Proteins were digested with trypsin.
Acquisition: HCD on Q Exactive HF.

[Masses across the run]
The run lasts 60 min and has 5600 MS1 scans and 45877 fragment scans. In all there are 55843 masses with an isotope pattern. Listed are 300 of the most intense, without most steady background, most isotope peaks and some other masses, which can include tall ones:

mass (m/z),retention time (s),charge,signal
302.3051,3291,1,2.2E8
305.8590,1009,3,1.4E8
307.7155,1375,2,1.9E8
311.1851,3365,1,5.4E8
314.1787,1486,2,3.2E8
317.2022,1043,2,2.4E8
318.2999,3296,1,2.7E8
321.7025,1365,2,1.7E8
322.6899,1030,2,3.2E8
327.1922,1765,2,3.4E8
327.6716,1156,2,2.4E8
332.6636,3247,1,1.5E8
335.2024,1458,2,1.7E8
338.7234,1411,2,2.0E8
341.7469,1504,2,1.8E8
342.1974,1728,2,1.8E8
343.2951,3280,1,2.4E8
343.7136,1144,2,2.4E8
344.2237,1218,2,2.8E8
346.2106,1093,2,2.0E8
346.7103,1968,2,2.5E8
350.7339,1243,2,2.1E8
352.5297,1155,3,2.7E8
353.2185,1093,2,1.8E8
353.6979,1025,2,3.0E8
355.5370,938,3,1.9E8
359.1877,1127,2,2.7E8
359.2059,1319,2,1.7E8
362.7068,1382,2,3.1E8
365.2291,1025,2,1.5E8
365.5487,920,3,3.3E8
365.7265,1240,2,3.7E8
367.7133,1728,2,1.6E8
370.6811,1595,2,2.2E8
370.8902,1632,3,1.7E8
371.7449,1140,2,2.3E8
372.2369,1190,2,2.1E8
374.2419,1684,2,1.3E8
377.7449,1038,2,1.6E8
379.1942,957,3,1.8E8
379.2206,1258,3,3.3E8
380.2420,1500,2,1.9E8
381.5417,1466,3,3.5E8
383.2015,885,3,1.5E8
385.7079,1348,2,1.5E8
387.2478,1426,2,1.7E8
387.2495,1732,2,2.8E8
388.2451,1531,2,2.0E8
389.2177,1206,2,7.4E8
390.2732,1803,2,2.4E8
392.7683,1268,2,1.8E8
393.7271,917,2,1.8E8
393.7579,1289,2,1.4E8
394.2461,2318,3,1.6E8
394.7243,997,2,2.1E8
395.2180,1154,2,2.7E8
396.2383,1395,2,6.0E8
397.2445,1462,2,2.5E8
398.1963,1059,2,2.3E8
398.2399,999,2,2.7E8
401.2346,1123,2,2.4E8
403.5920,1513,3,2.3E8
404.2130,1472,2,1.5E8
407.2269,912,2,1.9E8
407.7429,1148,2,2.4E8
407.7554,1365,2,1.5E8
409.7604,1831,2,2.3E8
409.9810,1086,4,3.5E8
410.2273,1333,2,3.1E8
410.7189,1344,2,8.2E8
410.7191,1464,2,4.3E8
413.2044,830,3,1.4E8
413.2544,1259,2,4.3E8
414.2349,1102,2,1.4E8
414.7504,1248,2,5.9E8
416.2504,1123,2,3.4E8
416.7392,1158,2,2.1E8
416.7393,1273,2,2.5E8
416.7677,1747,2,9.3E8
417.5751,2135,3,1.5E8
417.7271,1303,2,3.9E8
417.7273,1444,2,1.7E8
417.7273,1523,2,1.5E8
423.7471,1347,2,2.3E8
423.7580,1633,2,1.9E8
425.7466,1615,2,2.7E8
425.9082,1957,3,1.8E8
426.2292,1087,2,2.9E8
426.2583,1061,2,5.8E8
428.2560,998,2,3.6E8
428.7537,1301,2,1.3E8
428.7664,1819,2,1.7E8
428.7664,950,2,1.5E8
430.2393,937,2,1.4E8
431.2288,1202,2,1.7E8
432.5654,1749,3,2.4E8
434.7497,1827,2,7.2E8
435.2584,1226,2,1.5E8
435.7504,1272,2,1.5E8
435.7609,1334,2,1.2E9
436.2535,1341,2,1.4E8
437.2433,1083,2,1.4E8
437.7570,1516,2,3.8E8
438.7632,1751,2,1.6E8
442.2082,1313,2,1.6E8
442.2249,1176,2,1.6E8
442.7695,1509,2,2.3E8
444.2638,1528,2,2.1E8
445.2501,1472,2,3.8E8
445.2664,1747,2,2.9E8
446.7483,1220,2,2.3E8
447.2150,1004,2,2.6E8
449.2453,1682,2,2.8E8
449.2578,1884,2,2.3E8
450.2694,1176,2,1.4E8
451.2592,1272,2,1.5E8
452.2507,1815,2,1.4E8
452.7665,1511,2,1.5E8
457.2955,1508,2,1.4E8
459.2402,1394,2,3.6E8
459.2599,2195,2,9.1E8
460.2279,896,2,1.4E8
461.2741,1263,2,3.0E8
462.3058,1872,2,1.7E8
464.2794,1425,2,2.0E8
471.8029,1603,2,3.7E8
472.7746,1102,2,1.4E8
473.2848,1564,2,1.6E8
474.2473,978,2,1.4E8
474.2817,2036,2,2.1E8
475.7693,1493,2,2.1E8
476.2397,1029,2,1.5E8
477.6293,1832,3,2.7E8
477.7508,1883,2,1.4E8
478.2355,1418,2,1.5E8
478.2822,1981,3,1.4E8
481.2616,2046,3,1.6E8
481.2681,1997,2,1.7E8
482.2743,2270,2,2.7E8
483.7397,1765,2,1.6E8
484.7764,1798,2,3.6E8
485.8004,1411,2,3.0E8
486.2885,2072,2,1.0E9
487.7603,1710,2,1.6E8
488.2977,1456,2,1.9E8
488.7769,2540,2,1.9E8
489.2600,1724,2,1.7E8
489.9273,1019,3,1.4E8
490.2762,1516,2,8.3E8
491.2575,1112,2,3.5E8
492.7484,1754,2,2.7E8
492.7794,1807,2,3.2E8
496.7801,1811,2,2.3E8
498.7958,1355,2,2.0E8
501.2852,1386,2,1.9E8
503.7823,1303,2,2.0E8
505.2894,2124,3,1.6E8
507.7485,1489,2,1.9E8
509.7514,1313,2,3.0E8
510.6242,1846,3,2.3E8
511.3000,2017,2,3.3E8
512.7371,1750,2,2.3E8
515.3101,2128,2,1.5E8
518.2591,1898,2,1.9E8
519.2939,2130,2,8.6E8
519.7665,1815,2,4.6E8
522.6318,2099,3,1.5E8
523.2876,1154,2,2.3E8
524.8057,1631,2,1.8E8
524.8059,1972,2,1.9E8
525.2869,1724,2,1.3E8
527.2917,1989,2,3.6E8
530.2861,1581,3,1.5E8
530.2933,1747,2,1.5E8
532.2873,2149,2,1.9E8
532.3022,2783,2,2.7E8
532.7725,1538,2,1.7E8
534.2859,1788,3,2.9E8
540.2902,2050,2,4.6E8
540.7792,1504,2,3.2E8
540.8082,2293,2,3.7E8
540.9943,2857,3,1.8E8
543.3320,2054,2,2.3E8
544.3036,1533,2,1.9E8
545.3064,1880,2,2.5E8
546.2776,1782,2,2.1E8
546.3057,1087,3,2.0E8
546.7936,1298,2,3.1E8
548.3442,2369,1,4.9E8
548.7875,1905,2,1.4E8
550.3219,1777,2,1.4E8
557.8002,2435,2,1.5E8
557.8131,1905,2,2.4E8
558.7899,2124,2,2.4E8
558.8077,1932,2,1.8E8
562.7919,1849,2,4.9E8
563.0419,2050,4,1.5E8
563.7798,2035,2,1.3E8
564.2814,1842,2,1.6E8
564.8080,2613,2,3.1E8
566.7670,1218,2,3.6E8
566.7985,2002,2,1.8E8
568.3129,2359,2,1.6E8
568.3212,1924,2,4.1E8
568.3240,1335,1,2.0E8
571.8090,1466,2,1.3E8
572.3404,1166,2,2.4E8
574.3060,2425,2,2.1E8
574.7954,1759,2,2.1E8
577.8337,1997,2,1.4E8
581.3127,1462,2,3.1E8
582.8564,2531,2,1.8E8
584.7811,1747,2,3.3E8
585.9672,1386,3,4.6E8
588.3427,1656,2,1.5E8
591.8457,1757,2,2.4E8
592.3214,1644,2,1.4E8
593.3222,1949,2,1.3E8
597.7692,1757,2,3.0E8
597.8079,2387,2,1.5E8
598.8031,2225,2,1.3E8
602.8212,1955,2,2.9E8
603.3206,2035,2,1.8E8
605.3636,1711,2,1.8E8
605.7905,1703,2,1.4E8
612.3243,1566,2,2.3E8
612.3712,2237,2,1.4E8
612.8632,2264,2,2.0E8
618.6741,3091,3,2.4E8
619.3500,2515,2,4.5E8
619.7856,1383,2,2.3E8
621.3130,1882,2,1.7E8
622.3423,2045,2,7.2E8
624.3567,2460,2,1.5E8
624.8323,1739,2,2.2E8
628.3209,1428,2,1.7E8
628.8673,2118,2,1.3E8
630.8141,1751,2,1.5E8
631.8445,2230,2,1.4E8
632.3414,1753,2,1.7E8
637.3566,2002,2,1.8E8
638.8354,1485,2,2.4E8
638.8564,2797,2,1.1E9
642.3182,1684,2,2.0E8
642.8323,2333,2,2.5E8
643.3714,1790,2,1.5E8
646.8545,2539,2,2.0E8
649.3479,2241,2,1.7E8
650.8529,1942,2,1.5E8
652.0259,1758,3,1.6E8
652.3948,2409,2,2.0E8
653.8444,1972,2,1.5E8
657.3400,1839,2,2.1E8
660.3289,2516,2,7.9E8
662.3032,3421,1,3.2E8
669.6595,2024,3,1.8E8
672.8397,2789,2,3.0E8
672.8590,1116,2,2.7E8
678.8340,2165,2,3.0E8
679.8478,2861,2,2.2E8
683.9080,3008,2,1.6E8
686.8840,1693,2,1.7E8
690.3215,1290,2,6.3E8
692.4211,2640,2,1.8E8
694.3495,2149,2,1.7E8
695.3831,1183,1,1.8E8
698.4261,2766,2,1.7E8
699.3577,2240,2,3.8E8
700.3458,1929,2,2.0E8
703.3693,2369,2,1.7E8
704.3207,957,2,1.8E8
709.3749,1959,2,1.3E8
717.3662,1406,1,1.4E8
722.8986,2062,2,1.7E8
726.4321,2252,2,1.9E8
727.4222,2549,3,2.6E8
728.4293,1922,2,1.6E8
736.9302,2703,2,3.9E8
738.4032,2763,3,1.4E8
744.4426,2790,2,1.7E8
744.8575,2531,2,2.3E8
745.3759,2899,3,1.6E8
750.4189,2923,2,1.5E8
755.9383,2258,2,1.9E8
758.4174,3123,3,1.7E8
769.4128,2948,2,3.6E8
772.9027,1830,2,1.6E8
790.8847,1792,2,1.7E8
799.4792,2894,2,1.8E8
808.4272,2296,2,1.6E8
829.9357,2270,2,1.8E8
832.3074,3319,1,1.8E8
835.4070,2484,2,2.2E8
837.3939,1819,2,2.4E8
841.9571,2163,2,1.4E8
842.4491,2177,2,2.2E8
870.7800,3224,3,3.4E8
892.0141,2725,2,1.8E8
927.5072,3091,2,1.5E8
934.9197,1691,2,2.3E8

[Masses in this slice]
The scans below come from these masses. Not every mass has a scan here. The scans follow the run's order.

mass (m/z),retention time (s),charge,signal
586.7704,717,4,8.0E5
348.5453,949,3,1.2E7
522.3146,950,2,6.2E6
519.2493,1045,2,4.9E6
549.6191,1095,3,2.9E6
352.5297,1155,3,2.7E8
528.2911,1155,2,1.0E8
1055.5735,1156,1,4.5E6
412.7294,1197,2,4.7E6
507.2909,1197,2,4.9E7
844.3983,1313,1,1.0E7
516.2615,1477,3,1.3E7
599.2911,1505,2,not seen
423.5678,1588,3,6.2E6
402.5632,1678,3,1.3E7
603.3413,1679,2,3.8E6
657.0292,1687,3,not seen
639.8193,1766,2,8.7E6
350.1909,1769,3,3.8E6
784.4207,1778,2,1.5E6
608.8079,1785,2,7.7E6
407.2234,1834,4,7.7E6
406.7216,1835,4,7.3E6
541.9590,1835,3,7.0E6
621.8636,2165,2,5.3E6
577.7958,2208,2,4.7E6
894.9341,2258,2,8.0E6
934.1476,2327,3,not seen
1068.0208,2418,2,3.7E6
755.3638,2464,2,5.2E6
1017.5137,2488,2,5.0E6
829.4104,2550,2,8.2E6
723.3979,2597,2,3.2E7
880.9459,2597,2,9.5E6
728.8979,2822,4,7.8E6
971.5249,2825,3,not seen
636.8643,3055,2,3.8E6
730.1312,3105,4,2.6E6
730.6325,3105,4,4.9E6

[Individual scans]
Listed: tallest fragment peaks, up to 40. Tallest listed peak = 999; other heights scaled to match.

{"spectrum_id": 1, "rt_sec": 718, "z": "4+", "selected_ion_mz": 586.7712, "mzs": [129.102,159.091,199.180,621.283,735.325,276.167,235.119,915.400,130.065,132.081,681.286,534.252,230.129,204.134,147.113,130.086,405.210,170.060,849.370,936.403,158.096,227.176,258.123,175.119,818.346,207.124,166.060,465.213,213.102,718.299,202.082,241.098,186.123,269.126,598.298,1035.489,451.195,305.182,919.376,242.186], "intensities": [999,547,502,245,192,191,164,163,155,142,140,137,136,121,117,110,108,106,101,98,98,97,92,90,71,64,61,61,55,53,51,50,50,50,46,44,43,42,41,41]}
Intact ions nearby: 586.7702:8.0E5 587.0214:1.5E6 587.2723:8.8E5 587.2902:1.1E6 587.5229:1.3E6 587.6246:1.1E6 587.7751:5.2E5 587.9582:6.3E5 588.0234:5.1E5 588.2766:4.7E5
Fragment matches:
147.113 y1
204.134 y2
465.213 y4
681.286 y6
818.346 y7
915.400 y8
258.123 b2
129.102 y1-H2O
130.086 y1-NH3
186.123 y2-H2O
230.129 a2
451.195 internal PHTD
159.091 immonium W
Best match: WATHGRPSDVNAHPHTDC[+71.0371]SGK
Posterior probability: 0.40

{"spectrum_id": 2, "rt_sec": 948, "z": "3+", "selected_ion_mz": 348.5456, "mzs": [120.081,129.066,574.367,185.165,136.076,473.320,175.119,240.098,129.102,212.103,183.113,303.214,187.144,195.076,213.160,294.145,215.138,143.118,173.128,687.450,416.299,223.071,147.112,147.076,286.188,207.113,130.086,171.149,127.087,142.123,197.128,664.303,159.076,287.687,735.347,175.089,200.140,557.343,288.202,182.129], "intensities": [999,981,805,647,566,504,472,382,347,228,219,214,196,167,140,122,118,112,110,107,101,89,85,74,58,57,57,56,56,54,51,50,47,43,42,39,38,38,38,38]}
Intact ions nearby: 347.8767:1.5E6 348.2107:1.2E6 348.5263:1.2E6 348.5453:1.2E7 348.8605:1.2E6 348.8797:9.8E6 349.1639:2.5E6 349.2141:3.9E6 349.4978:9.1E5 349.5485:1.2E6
Fragment matches:
175.119 y1
303.214 y2
416.299 y3
473.320 y4
574.367 y5
287.687 y5++
687.450 y6
286.188 y2-NH3
200.140 y3-NH3++
557.343 y5-NH3
240.098 b2-H2O
Best match: EQVITGIKR
Posterior probability: 0.99

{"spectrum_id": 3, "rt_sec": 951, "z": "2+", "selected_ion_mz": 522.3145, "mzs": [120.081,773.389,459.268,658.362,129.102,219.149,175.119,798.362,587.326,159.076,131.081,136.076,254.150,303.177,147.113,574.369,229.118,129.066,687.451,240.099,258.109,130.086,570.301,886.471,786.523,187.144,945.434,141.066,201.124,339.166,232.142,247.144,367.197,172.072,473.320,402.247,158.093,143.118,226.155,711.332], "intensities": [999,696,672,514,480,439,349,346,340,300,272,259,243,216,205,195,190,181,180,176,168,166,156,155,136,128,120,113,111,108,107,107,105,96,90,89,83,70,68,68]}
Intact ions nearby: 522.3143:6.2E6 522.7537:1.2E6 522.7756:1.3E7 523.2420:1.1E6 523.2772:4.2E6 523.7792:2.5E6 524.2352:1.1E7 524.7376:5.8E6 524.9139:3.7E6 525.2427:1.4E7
The same neutral mass as scan 2, at another charge and at about the same time. Shared peaks include that scan's y1, y4, y5 and y6.
Fragment matches:
175.119 y1
473.320 y4
574.369 y5
687.451 y6
786.523 y7
258.109 b2
158.093 y1-NH3
240.099 b2-H2O
339.166 b3-H2O
Best match: EQVITGIKR
Posterior probability: 0.99
Likely interfering peptide: VFSNTEGYK, 2+, precursor 522.75. Ions: y1 147.113, b2 247.144, y3 367.197, y6 711.332, y7 798.362, y8 945.434

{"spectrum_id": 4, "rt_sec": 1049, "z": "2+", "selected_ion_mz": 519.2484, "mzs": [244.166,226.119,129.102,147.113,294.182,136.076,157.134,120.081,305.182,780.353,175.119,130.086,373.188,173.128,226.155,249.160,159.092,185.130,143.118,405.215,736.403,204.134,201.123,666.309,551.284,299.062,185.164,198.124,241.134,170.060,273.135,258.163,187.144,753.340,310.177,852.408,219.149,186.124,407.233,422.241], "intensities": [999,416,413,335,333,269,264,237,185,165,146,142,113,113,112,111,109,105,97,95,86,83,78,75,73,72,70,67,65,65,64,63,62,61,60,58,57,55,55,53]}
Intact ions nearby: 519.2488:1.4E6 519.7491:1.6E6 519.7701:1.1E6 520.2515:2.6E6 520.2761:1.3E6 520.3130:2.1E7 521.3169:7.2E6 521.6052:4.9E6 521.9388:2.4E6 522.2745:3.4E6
Fragment matches:
147.113 y1
294.182 y2
551.284 y5
666.309 y6
780.353 y7
129.102 y1-H2O
130.086 y1-NH3
405.215 y3-H2O
120.081 immonium F
Best match: GSINDGAEFK
Posterior probability: 0.99

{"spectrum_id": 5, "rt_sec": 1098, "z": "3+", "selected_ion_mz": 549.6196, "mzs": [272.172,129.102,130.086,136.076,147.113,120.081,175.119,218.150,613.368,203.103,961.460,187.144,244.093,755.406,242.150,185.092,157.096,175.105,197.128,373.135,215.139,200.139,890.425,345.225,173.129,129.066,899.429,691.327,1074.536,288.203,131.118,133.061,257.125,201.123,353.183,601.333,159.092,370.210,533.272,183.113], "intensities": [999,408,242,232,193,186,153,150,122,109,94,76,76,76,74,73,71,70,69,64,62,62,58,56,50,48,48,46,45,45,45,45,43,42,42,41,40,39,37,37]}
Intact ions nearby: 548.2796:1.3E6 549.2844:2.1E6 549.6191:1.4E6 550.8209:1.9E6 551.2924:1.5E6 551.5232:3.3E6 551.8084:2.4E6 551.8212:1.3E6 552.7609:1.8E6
Fragment matches:
147.113 y1
218.150 y2
691.327 y6
890.425 y8
961.460 y9
1074.536 y10
203.103 b2
129.102 y1-H2O
130.086 y1-NH3
200.139 y2-H2O
201.123 y2-NH3
185.092 b2-H2O
175.105 a2
370.210 internal IQQ
Best match: TTIQQIAAQKDDDAK at M+1
Posterior probability: 0.99

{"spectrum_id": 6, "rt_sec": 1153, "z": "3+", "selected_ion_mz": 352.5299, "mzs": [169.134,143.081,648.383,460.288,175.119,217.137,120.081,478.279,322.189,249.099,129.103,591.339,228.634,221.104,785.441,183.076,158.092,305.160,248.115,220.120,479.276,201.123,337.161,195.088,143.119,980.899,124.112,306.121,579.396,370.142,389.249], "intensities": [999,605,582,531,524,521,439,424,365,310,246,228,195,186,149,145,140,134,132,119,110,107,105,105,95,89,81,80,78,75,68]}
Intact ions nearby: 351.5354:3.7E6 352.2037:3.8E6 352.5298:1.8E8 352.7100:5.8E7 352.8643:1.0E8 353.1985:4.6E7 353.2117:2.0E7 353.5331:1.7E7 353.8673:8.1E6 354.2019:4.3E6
Fragment matches:
175.119 y1
322.189 y2
478.279 y4
648.383 y6
785.441 y7
143.081 b2
158.092 y1-NH3
305.160 y2-NH3
195.088 internal HG
337.161 internal AQH
120.081 immonium F
Best match: AAQHGIGVFR
Posterior probability: 0.99

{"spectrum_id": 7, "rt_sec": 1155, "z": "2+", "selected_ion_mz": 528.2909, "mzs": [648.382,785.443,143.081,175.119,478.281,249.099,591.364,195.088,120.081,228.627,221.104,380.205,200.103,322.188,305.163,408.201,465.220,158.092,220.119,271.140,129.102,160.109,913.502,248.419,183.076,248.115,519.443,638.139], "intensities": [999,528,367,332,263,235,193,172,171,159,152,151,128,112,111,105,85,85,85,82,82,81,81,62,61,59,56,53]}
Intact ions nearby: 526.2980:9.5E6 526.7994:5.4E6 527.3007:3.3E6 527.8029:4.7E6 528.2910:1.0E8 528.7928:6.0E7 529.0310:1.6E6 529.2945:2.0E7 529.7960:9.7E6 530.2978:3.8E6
The same neutral mass as scan 6, in a different charge state and at about the same time. Recurring here: that scan's b2, y1, y2, y4, y6 and y7.
Fragment matches:
175.119 y1
322.188 y2
478.281 y4
591.364 y5
648.382 y6
785.443 y7
913.502 y8
143.081 b2
271.140 b3
408.201 b4
465.220 b5
158.092 y1-NH3
305.163 y2-NH3
380.205 a4
195.088 internal HG
200.103 internal AQ
120.081 immonium F
Best match: AAQHGIGVFR
Posterior probability: 0.99

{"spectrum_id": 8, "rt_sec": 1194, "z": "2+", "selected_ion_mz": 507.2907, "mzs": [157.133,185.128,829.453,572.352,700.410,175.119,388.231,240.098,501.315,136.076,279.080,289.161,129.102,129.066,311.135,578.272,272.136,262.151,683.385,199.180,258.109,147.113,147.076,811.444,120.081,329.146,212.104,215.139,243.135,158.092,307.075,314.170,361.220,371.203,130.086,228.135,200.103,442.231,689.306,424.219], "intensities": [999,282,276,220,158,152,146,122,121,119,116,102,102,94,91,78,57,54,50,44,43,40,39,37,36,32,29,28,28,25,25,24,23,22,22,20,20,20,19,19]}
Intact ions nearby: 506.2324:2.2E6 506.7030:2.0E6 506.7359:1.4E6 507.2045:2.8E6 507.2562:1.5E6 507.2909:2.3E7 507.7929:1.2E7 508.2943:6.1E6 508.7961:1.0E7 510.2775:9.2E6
Fragment matches:
175.119 y1
289.161 y2
388.231 y3
501.315 y4
572.352 y5
700.410 y6
829.453 y7
185.128 b2
314.170 b3
442.231 b4
158.092 y1-NH3
272.136 y2-NH3
371.203 y3-NH3
683.385 y6-NH3
811.444 y7-H2O
424.219 b4-H2O
157.133 a2
200.103 internal QA
215.139 internal IE-CO
240.098 internal EQ-H2O
243.135 internal IE
258.109 internal EQ
311.135 internal EQA-H2O
329.146 internal EQA
Best match: AIEQALVNR
Posterior probability: 0.99

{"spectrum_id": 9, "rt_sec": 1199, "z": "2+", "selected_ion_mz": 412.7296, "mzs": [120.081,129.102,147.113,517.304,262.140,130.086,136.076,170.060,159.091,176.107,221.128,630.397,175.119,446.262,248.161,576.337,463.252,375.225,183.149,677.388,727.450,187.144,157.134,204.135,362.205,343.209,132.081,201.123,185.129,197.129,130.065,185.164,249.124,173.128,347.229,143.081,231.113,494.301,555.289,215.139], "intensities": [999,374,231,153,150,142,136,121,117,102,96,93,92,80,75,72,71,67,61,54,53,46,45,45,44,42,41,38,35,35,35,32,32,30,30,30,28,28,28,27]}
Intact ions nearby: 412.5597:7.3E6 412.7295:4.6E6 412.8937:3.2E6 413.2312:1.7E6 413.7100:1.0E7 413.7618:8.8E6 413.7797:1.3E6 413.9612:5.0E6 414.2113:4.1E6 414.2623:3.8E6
Fragment matches:
147.113 y1
204.135 y2
576.337 y6
677.388 y7
249.124 b2
362.205 b3
463.252 b4
129.102 y1-H2O
130.086 y1-NH3
231.113 b2-H2O
221.128 a2
187.144 internal TL-CO
197.129 internal TL-H2O
215.139 internal TL
120.081 immonium F
Best match: FTLTGTGK
Posterior probability: 0.99

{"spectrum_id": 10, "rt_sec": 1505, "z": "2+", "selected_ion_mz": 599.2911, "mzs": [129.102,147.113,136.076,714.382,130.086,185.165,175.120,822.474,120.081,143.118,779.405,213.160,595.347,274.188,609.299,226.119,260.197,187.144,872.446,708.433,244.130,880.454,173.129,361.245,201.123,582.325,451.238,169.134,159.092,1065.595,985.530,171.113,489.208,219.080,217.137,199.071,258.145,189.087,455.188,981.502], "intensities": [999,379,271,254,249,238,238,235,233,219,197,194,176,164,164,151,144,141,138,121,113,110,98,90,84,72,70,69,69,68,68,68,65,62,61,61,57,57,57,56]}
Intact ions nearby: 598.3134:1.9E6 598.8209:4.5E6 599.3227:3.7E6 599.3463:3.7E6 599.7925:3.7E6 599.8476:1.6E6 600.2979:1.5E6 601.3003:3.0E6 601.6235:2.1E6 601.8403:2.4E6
Fragment matches:
175.120 y1
609.299 y5
779.405 y7
880.454 y8
981.502 y9
199.071 b2-H2O
189.087 a2
120.081 immonium F
Best match: DTTTGISAFER
Posterior probability: 0.99
Likely interfering peptide: MDKNISFTLK, 2+, precursor 598.82. Ions: y1 147.113, y2 260.197, y3 361.245, y5 595.347, y6 708.433, y7 822.474, y9 1065.595

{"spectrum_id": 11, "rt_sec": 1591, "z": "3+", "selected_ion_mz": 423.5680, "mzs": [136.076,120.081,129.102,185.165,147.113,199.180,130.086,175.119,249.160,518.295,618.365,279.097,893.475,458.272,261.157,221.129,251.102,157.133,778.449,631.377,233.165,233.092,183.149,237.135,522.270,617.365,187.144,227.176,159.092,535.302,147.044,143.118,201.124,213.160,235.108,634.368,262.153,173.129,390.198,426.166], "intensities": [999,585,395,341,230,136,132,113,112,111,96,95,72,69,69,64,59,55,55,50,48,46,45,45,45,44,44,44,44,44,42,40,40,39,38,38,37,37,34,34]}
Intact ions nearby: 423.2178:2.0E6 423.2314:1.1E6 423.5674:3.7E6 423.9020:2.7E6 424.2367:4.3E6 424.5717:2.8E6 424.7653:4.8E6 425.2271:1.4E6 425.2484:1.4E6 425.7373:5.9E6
Fragment matches:
147.113 y1
261.157 y2
390.198 y3
518.295 y4
631.377 y5
778.449 y6
893.475 y7
213.160 b2
129.102 y1-H2O
130.086 y1-NH3
185.165 a2
251.102 internal YD-CO
279.097 internal YD
426.166 internal YDF
120.081 immonium F
136.076 immonium Y
Best match: VIYDFIKENK
Posterior probability: 0.99

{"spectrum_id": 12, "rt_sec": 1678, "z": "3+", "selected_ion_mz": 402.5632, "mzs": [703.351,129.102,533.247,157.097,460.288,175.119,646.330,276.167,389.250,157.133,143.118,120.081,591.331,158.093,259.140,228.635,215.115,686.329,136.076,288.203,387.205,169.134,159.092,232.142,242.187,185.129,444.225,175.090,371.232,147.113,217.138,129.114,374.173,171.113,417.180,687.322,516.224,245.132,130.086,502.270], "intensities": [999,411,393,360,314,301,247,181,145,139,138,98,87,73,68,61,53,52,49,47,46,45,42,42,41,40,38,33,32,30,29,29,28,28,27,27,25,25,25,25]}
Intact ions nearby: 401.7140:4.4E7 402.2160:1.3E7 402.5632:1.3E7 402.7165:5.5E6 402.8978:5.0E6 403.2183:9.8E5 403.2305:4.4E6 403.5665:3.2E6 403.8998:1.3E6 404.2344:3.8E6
Fragment matches:
175.119 y1
276.167 y2
389.250 y3
460.288 y4
591.331 y5
242.187 b2
371.232 b3
502.270 b4
158.093 y1-NH3
259.140 y2-NH3
374.173 internal EML
129.114 immonium R
Best match: LKEMLMAITR
Posterior probability: 0.99

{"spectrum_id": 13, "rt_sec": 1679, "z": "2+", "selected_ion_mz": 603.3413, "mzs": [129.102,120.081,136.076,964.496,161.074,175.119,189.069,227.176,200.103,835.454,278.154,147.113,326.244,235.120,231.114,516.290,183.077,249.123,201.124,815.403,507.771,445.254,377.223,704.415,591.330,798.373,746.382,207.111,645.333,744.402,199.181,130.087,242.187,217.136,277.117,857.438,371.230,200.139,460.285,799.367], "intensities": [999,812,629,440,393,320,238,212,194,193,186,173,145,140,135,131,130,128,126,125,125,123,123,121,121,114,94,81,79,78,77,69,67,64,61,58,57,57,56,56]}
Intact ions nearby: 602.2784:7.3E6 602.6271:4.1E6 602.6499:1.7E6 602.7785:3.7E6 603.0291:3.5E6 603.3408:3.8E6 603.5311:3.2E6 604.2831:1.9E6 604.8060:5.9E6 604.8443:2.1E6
Same neutral mass as scan 12, in a different charge state and at about the same time. Shared peaks include that scan's b2, b3, y1, y4 and y5.
Fragment matches:
175.119 y1
460.285 y4
591.330 y5
704.415 y6
835.454 y7
964.496 y8
242.187 b2
371.230 b3
516.290 b9++
507.771 b9-NH3++
Best match: LKEMLMAITR
Posterior probability: 0.99

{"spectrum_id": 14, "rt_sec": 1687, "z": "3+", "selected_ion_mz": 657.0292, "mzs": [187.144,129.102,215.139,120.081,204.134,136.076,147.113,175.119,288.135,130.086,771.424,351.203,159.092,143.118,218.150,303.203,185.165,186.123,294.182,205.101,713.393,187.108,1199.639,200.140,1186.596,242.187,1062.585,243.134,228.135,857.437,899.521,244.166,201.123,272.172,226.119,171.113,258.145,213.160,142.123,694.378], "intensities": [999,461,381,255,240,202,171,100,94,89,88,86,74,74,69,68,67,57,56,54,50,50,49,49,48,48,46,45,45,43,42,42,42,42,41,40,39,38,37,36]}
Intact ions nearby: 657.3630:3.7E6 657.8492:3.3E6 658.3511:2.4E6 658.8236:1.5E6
Fragment matches:
147.113 y1
204.134 y2
303.203 y3
771.424 y7
899.521 y8
1062.585 y9
1199.639 y10
215.139 b2
129.102 y1-H2O
130.086 y1-NH3
186.123 y2-H2O
187.108 y2-NH3
187.144 a2
143.118 internal GI-CO
171.113 internal GI
185.165 internal IV-CO
213.160 internal IV
243.134 internal EL
258.145 internal SGI
136.076 immonium Y
Best match: TIVSGIAQHYKPEELVGK
Posterior probability: 0.90

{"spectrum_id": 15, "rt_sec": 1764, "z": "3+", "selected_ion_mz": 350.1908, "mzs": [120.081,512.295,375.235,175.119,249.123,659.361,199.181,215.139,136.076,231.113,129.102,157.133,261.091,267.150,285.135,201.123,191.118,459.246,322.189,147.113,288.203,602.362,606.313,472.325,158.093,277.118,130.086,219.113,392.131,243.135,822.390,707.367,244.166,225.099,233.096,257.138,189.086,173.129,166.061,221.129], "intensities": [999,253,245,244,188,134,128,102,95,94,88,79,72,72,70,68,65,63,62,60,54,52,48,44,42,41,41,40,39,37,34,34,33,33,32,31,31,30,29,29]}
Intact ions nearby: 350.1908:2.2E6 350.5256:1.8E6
Fragment matches:
175.119 y1
288.203 y2
375.235 y3
512.295 y4
659.361 y5
243.135 b2
158.093 y1-NH3
215.139 a2
173.129 internal SL-CO
201.123 internal SL
225.099 internal HS
249.123 internal EF-CO
257.138 internal FH-CO
277.118 internal EF
285.135 internal FH
120.081 immonium F
Best match: LEFFHSLR
Posterior probability: 0.95

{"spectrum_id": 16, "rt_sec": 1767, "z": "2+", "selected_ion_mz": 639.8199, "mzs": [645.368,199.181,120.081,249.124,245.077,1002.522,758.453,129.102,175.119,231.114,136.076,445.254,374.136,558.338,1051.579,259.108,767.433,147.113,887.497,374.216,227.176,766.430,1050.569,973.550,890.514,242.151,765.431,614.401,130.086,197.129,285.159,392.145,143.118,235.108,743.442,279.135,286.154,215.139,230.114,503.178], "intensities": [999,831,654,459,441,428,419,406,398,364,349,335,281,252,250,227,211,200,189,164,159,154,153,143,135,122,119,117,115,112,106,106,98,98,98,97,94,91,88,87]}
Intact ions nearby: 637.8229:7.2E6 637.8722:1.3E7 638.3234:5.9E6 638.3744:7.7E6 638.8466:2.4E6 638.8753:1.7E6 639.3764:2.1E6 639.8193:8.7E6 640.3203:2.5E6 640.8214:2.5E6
Fragment matches:
175.119 y1
374.216 y3
445.254 y4
558.338 y5
645.368 y6
758.453 y7
887.497 y8
1002.522 y9
392.145 b3
286.154 y2-NH3
259.108 b2-H2O
374.136 b3-H2O
503.178 b4-H2O
249.124 a2
245.077 internal DE
120.081 immonium F
Best match: EFDELSLAAQR
Posterior probability: 0.99

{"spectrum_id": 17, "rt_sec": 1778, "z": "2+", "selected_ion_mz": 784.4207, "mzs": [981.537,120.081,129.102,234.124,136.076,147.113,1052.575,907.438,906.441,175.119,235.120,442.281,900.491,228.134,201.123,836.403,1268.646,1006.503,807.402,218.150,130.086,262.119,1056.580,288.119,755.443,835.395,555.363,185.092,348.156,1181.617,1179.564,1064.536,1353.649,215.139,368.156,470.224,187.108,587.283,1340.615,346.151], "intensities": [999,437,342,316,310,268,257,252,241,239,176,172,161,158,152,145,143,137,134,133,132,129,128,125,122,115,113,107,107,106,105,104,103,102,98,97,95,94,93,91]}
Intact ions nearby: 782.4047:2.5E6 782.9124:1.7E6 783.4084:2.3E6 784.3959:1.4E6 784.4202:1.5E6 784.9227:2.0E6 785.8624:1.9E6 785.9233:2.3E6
Fragment matches:
175.119 y1
442.281 y4
555.363 y5
755.443 y7
981.537 y9
1052.575 y10
1181.617 y11
1268.646 y12
187.108 b2
288.119 internal SEA
Best match: VSLSEAPEAEIPVAR
Posterior probability: 0.99

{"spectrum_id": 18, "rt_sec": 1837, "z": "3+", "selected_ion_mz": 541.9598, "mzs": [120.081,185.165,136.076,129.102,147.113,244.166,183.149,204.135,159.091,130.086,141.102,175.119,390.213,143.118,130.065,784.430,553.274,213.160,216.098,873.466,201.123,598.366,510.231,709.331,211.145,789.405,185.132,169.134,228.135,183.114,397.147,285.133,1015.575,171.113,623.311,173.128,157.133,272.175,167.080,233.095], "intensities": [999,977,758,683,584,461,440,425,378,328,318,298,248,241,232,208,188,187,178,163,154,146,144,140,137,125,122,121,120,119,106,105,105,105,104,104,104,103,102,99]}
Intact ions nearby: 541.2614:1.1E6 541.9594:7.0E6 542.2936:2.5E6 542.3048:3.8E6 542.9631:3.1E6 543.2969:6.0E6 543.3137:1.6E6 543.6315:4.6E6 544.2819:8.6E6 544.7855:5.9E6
Fragment matches:
147.113 y1
204.135 y2
390.213 y3
553.274 y4
789.405 y6
1015.575 y8
213.160 b2
129.102 y1-H2O
130.086 y1-NH3
185.165 a2
397.147 internal DSGH
136.076 immonium Y
159.091 immonium W
Best match: VLDSGHLIHVYWGK
Posterior probability: 0.99

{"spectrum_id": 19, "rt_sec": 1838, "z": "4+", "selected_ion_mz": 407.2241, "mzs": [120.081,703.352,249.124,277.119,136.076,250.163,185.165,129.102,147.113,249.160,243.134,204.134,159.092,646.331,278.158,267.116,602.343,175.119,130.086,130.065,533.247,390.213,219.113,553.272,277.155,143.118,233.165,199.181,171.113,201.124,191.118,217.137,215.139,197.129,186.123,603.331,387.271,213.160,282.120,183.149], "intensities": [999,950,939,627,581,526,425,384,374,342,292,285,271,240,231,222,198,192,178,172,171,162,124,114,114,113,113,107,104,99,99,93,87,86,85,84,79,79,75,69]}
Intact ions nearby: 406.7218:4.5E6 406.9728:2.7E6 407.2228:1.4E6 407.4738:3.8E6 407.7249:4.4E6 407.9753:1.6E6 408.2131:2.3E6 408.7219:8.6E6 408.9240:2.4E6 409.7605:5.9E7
Fragment matches:
147.113 y1
204.134 y2
390.213 y3
553.272 y4
213.160 b2
129.102 y1-H2O
130.086 y1-NH3
186.123 y2-H2O
185.165 a2
282.120 internal SGH
136.076 immonium Y
159.092 immonium W
Best match: VLDSGHLIHVYWGK at M+2
Posterior probability: 0.85

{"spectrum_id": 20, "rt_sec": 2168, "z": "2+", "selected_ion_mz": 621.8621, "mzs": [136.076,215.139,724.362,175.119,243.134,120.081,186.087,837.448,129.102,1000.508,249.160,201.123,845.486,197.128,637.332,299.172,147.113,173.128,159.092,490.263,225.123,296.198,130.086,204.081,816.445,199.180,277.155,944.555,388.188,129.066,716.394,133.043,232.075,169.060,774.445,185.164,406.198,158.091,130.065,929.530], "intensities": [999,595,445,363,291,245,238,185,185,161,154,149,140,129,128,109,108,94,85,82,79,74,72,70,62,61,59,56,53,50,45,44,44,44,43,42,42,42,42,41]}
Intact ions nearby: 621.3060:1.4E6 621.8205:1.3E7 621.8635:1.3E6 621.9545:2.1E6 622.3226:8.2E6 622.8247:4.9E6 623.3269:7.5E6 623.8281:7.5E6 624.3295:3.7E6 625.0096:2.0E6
Fragment matches:
175.119 y1
774.445 y7
845.486 y8
944.555 y9
186.087 b2
299.172 b3
169.060 b2-NH3
158.091 a2
Best match: ANLVAQLTASVR
Posterior probability: 0.85
Likely interfering peptide: ELYLSFTVDR, 2+, precursor 621.82. Ions: b2 243.134, b3 406.198, y4 490.263, y5 637.332, y6 724.362, y7 837.448, y8 1000.508

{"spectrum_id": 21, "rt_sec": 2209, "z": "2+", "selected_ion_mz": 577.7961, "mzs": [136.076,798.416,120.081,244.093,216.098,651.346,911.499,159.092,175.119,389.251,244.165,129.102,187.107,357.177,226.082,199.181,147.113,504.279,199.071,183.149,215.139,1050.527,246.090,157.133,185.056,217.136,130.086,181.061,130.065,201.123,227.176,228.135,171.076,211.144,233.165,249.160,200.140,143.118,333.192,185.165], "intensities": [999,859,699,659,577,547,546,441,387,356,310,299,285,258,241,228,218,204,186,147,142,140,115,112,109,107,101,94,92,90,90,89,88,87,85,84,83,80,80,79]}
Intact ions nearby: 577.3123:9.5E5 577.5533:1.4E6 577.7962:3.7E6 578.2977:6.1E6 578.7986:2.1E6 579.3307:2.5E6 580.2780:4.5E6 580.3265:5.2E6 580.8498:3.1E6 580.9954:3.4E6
Fragment matches:
175.119 y1
389.251 y3
504.279 y4
651.346 y5
798.416 y6
911.499 y7
244.093 b2
357.177 b3
226.082 b2-H2O
216.098 a2
215.139 internal TL
120.081 immonium F
Best match: NELFFDTLR
Posterior probability: 0.99

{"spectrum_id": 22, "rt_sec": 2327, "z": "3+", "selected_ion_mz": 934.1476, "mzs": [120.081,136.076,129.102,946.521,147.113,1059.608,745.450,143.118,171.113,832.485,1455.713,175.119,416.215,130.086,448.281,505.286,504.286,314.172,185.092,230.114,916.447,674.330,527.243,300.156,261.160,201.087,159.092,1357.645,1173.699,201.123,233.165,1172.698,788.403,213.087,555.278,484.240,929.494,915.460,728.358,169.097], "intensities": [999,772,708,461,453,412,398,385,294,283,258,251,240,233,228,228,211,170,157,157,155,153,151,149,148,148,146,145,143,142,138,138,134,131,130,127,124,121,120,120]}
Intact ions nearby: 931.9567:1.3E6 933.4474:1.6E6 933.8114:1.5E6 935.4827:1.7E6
Fragment matches:
147.113 y1
448.281 y4
745.450 y7
832.485 y8
946.521 y9
1059.608 y10
1172.698 y11
171.113 b2
300.156 b3
674.330 b7
129.102 y1-H2O
130.086 y1-NH3
929.494 y9-NH3
484.240 b5-H2O
555.278 b6-H2O
143.118 a2
169.097 internal PA
185.092 internal SP
201.123 internal TV
213.087 internal DP
230.114 internal TQ
233.165 internal FI-CO
261.160 internal FI
527.243 internal PATQE
120.081 immonium F
136.076 immonium Y
1173.699 y11 isotope
Best match: GLETTATYDPATQEFILNSPTVTSIK at M+3
Posterior probability: 0.90

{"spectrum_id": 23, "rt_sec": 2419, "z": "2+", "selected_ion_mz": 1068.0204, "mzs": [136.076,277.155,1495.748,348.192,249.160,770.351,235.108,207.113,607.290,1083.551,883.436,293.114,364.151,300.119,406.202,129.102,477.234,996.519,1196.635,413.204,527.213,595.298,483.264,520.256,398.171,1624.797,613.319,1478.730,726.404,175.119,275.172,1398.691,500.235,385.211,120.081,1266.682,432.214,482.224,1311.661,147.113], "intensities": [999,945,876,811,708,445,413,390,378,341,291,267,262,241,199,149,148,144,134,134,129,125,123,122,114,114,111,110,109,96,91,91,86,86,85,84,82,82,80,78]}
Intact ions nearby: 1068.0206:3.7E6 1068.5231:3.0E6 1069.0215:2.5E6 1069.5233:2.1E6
Fragment matches:
147.113 y1
275.172 y2
520.256 y4
607.290 y5
770.351 y6
883.436 y7
996.519 y8
1083.551 y9
1196.635 y10
1311.661 y11
1398.691 y12
1495.748 y13
1624.797 y14
277.155 b2
348.192 b3
129.102 y1-H2O
1478.730 y13-NH3
249.160 a2
207.113 internal YA-CO
235.108 internal YA
293.114 internal YE
300.119 internal PSD
364.151 internal AYE
398.171 internal YAY
413.204 internal PSDI
500.235 internal PSDIS
527.213 internal YAYE
613.319 internal PSDISL
136.076 immonium Y
Best match: LYAYEPSDISLLYSNMQK
Posterior probability: 0.99

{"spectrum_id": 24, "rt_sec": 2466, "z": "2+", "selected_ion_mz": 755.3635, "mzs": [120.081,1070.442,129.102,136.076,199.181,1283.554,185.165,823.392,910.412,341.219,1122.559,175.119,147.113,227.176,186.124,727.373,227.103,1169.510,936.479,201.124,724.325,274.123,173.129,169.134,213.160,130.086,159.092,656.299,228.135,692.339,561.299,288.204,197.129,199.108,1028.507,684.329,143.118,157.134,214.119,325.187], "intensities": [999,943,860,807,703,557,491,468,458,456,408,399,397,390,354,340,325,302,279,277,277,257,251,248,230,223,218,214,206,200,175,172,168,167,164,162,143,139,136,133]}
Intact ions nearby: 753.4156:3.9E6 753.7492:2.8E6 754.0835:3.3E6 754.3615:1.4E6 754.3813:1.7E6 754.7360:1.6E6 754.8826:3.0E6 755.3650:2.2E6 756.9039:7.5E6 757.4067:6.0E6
Fragment matches:
175.119 y1
561.299 y5
692.339 y6
910.412 y8
1070.442 y9
1169.510 y10
1283.554 y11
227.176 b2
341.219 b3
199.181 a2
Best match: IINVC[+57.0215]SMMSELGR
Posterior probability: 0.75

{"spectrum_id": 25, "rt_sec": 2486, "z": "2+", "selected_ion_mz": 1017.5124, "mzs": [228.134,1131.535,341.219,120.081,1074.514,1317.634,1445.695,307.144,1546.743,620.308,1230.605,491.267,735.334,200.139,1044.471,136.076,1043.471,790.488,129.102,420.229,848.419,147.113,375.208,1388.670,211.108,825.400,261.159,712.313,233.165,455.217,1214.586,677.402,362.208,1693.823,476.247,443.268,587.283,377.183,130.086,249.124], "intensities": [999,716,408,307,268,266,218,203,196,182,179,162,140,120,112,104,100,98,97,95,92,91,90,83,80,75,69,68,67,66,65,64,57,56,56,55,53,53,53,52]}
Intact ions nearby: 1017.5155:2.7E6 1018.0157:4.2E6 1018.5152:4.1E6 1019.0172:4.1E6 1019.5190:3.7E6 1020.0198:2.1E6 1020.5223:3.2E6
Fragment matches:
147.113 y1
307.144 y2
420.229 y3
491.267 y4
620.308 y5
735.334 y6
848.419 y7
1074.514 y9
1131.535 y10
1230.605 y11
1317.634 y12
1388.670 y13
1445.695 y14
1546.743 y15
1693.823 y16
228.134 b2
341.219 b3
129.102 y1-H2O
130.086 y1-NH3
211.108 b2-NH3
200.139 a2
233.165 internal LF-CO
249.124 internal FT
261.159 internal LF
362.208 internal LFT
377.183 internal FTGA
455.217 internal PELD
476.247 internal NLFT
120.081 immonium F
Best match: INLFTGASVGPELDEALC[+57.0215]K
Posterior probability: 0.99

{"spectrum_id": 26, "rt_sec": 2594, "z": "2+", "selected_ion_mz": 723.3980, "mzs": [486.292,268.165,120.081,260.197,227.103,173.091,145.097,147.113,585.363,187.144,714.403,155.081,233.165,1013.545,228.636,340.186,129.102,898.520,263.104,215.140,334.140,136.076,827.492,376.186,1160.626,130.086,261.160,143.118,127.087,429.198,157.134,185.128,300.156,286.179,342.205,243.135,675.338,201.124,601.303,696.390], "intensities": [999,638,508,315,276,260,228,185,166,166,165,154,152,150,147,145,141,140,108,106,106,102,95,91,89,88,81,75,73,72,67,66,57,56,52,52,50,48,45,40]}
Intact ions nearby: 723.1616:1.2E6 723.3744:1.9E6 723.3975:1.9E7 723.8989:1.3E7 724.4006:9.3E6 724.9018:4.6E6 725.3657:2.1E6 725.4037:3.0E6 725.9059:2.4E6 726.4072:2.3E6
Fragment matches:
147.113 y1
260.197 y2
486.292 y4
585.363 y5
714.403 y6
827.492 y7
898.520 y8
1013.545 y9
1160.626 y10
173.091 b2
286.179 b3
129.102 y1-H2O
130.086 y1-NH3
696.390 y6-H2O
155.081 b2-H2O
268.165 b3-H2O
601.303 b6-H2O
145.097 a2
157.134 internal AL-CO
185.128 internal AL
187.144 internal TI-CO
215.140 internal TI
227.103 internal PE
233.165 internal IF-CO
243.135 internal LE
261.160 internal IF
263.104 internal FD
300.156 internal DAL
334.140 internal FDA
340.186 internal PEI
342.205 internal LEV
376.186 internal IFD
429.198 internal DALE
120.081 immonium F
Best match: ATIFDALEVPEIK
Posterior probability: 0.99

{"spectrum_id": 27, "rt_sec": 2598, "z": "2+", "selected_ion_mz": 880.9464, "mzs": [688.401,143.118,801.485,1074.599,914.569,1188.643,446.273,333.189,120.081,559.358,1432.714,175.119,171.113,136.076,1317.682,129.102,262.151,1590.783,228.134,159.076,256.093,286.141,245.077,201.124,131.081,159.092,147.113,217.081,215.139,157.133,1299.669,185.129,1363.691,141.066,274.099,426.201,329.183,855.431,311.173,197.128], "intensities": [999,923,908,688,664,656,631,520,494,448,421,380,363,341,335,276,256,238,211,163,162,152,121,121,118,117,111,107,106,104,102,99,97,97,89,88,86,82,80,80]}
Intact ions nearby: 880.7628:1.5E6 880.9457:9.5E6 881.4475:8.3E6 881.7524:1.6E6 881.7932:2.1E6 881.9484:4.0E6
Fragment matches:
175.119 y1
262.151 y2
333.189 y3
446.273 y4
559.358 y5
688.401 y6
801.485 y7
914.569 y8
1074.599 y9
1188.643 y10
1317.682 y11
1432.714 y12
1590.783 y14
171.113 b2
228.134 b3
329.183 b4
1299.669 y11-H2O
311.173 b4-H2O
426.201 b5-H2O
143.118 a2
131.081 internal GT-CO
141.066 internal GT-H2O
157.133 internal LA-CO
159.076 internal GT
185.129 internal LA
217.081 internal TD
245.077 internal DE
Best match: GIGTDENC[+57.0215]LIEILASR
Posterior probability: 0.99

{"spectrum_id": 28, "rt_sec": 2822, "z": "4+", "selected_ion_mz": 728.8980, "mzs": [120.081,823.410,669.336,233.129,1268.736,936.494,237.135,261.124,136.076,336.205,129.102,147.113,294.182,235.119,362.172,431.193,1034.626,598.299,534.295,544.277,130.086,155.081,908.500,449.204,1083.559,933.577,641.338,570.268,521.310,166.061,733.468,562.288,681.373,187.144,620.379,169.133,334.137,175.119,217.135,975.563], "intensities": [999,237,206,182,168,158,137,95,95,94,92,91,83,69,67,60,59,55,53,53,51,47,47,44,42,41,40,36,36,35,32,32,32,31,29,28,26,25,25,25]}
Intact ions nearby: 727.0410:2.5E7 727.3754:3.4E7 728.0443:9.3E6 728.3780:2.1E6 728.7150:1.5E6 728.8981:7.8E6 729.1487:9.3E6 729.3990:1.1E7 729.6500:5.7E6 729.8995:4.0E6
Fragment matches:
147.113 y1
294.182 y2
521.310 y4
620.379 y5
733.468 y6
933.577 y8
1034.626 y9
1268.736 y11
237.135 b2
336.205 b3
598.299 b5
669.336 b6
823.410 b8
936.494 b9
1083.559 b10
129.102 y1-H2O
130.086 y1-NH3
641.338 a6
908.500 a9
155.081 internal PG
233.129 internal PY-CO
235.119 internal PH
261.124 internal PY
334.137 internal FDA
362.172 internal VFD
431.193 internal FDAP
449.204 internal PYTS
562.288 internal PYTSL
120.081 immonium F
136.076 immonium Y
Best match: VHVFDAPGLFPYTSLPHTSILVNLFK
Posterior probability: 0.99

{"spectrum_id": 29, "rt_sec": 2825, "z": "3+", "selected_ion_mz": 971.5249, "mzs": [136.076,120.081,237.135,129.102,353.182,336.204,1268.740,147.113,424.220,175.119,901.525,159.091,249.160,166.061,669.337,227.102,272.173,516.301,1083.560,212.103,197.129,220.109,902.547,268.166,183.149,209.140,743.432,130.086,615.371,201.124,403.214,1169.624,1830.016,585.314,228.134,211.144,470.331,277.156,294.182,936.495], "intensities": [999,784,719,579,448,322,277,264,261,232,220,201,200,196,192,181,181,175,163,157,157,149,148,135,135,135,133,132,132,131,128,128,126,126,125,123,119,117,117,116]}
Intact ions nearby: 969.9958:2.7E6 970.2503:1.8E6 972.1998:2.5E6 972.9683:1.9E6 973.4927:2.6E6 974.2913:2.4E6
Same neutral mass as scan 28, in a different charge state and at about the same time. The peaks in common include scan 28's b2, b3, b6, b9, b10, y1, y2 and y11.
Fragment matches:
147.113 y1
294.182 y2
1268.740 y11
1830.016 y16
237.135 b2
336.204 b3
669.337 b6
936.495 b9
1083.560 b10
129.102 y1-H2O
130.086 y1-NH3
277.156 y2-NH3
209.140 a2
183.149 internal LP-CO
201.124 internal SL
211.144 internal LP
228.134 internal NL
268.166 internal PGL
120.081 immonium F
136.076 immonium Y
Best match: VHVFDAPGLFPYTSLPHTSILVNLFK
Posterior probability: 0.90

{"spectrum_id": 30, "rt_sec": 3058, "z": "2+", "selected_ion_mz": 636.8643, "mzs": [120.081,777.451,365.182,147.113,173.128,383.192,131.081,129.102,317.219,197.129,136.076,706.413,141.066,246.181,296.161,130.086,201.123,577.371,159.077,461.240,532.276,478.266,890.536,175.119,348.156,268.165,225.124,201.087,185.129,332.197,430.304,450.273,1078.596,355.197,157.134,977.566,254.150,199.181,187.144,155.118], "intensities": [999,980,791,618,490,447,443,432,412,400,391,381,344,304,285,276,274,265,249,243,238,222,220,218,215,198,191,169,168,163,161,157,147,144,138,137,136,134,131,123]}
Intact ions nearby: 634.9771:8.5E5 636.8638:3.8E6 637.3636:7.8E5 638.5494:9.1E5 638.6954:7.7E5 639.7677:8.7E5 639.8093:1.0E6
Fragment matches:
147.113 y1
246.181 y2
317.219 y3
430.304 y4
577.371 y5
706.413 y6
777.451 y7
890.536 y8
977.566 y9
225.124 b2
296.161 b3
383.192 b4
129.102 y1-H2O
130.086 y1-NH3
365.182 b4-H2O
478.266 b5-H2O
197.129 a2
268.165 a3
355.197 a4
131.081 internal AS-CO
141.066 internal AS-H2O
157.134 internal LA-CO
159.077 internal AS
173.128 internal SL-CO
185.129 internal LA
201.087 internal AE
201.123 internal SL
332.197 internal FLA
348.156 internal AEF
461.240 internal LAEF
120.081 immonium F
Best match: [-17.0265]-QLASLAEFLAVK
Posterior probability: 0.99

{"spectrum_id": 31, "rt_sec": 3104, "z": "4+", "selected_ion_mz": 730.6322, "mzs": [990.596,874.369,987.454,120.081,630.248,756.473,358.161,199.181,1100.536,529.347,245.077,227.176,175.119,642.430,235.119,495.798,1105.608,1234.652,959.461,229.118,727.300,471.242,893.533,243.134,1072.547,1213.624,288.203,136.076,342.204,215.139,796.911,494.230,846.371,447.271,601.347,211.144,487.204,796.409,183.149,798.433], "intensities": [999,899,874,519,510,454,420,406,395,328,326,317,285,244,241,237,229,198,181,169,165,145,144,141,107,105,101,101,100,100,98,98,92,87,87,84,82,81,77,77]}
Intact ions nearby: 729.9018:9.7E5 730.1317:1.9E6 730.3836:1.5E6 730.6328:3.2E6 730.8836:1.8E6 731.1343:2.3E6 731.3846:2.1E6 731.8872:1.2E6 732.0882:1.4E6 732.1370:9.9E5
Fragment matches:
175.119 y1
288.203 y2
529.347 y5
642.430 y6
756.473 y7
893.533 y8
447.271 y8++
495.798 y9++
1105.608 y10
1234.652 y11
796.409 y14++
630.248 b5
727.300 b6
874.369 b7
987.454 b8
494.230 b8++
1100.536 b9
1213.624 b10
846.371 a7
959.461 a8
1072.547 a9
199.181 internal II-CO
215.139 internal EL-CO
227.176 internal II
229.118 internal LD
235.119 internal PH
243.134 internal EL
245.077 internal ED
342.204 internal LLD
358.161 internal LDE
471.242 internal LLDE
487.204 internal DELE
120.081 immonium F
796.911 y14++ isotope
Best match: DRNEDPFIILLDELEDPHNLGAILR at M+2
Posterior probability: 0.99

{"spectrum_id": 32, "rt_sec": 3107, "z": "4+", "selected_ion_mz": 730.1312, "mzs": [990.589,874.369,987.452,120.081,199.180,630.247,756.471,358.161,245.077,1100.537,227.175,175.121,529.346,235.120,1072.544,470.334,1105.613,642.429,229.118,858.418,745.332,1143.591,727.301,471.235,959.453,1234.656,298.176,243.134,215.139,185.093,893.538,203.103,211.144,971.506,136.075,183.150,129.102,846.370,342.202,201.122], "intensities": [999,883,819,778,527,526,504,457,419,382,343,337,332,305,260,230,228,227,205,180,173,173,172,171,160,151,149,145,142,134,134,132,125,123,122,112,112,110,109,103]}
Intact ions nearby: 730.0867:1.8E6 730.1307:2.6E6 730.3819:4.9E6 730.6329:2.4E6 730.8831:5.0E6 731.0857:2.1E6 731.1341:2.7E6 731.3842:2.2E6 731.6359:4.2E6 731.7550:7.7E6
Fragment matches:
175.121 y1
529.346 y5
642.429 y6
756.471 y7
893.538 y8
990.589 y9
1105.613 y10
1234.656 y11
630.247 b5
727.301 b6
874.369 b7
987.452 b8
1100.537 b9
846.370 a7
959.453 a8
1072.544 a9
199.180 internal II-CO
201.122 internal LD-CO
215.139 internal EL-CO
227.175 internal II
229.118 internal LD
235.120 internal PH
243.134 internal EL
245.077 internal ED
342.202 internal LLD
358.161 internal LDE
120.081 immonium F
Best match: DRNEDPFIILLDELEDPHNLGAILR
Posterior probability: 0.99

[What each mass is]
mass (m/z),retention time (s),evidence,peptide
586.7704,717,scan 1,WATHGRPSDVNAHPHTDC[+71.0371]SGK (only a guess)
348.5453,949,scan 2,EQVITGIKR
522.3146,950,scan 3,EQVITGIKR
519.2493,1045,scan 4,GSINDGAEFK
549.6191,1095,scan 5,TTIQQIAAQKDDDAK at M+1
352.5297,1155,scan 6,AAQHGIGVFR
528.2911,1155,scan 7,AAQHGIGVFR
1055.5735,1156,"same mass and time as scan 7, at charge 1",AAQHGIGVFR
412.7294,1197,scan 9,FTLTGTGK
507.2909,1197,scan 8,AIEQALVNR
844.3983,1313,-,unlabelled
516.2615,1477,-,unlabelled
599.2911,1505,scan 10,DTTTGISAFER
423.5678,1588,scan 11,VIYDFIKENK
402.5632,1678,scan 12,LKEMLMAITR
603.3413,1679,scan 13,LKEMLMAITR
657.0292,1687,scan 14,TIVSGIAQHYKPEELVGK
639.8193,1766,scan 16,EFDELSLAAQR
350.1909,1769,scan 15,LEFFHSLR
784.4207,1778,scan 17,VSLSEAPEAEIPVAR
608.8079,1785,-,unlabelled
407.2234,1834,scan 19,VLDSGHLIHVYWGK at M+2
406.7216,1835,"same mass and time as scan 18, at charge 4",VLDSGHLIHVYWGK
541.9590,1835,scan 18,VLDSGHLIHVYWGK
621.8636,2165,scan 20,ANLVAQLTASVR
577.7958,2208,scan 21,NELFFDTLR
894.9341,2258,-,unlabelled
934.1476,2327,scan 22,GLETTATYDPATQEFILNSPTVTSIK at M+3
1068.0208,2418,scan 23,LYAYEPSDISLLYSNMQK
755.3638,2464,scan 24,IINVC[+57.0215]SMMSELGR (uncertain)
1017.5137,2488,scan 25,INLFTGASVGPELDEALC[+57.0215]K
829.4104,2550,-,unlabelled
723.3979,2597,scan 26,ATIFDALEVPEIK
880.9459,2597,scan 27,GIGTDENC[+57.0215]LIEILASR
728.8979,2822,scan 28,VHVFDAPGLFPYTSLPHTSILVNLFK
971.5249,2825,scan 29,VHVFDAPGLFPYTSLPHTSILVNLFK
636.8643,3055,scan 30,[-17.0265]-QLASLAEFLAVK
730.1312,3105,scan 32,DRNEDPFIILLDELEDPHNLGAILR
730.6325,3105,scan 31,DRNEDPFIILLDELEDPHNLGAILR at M+2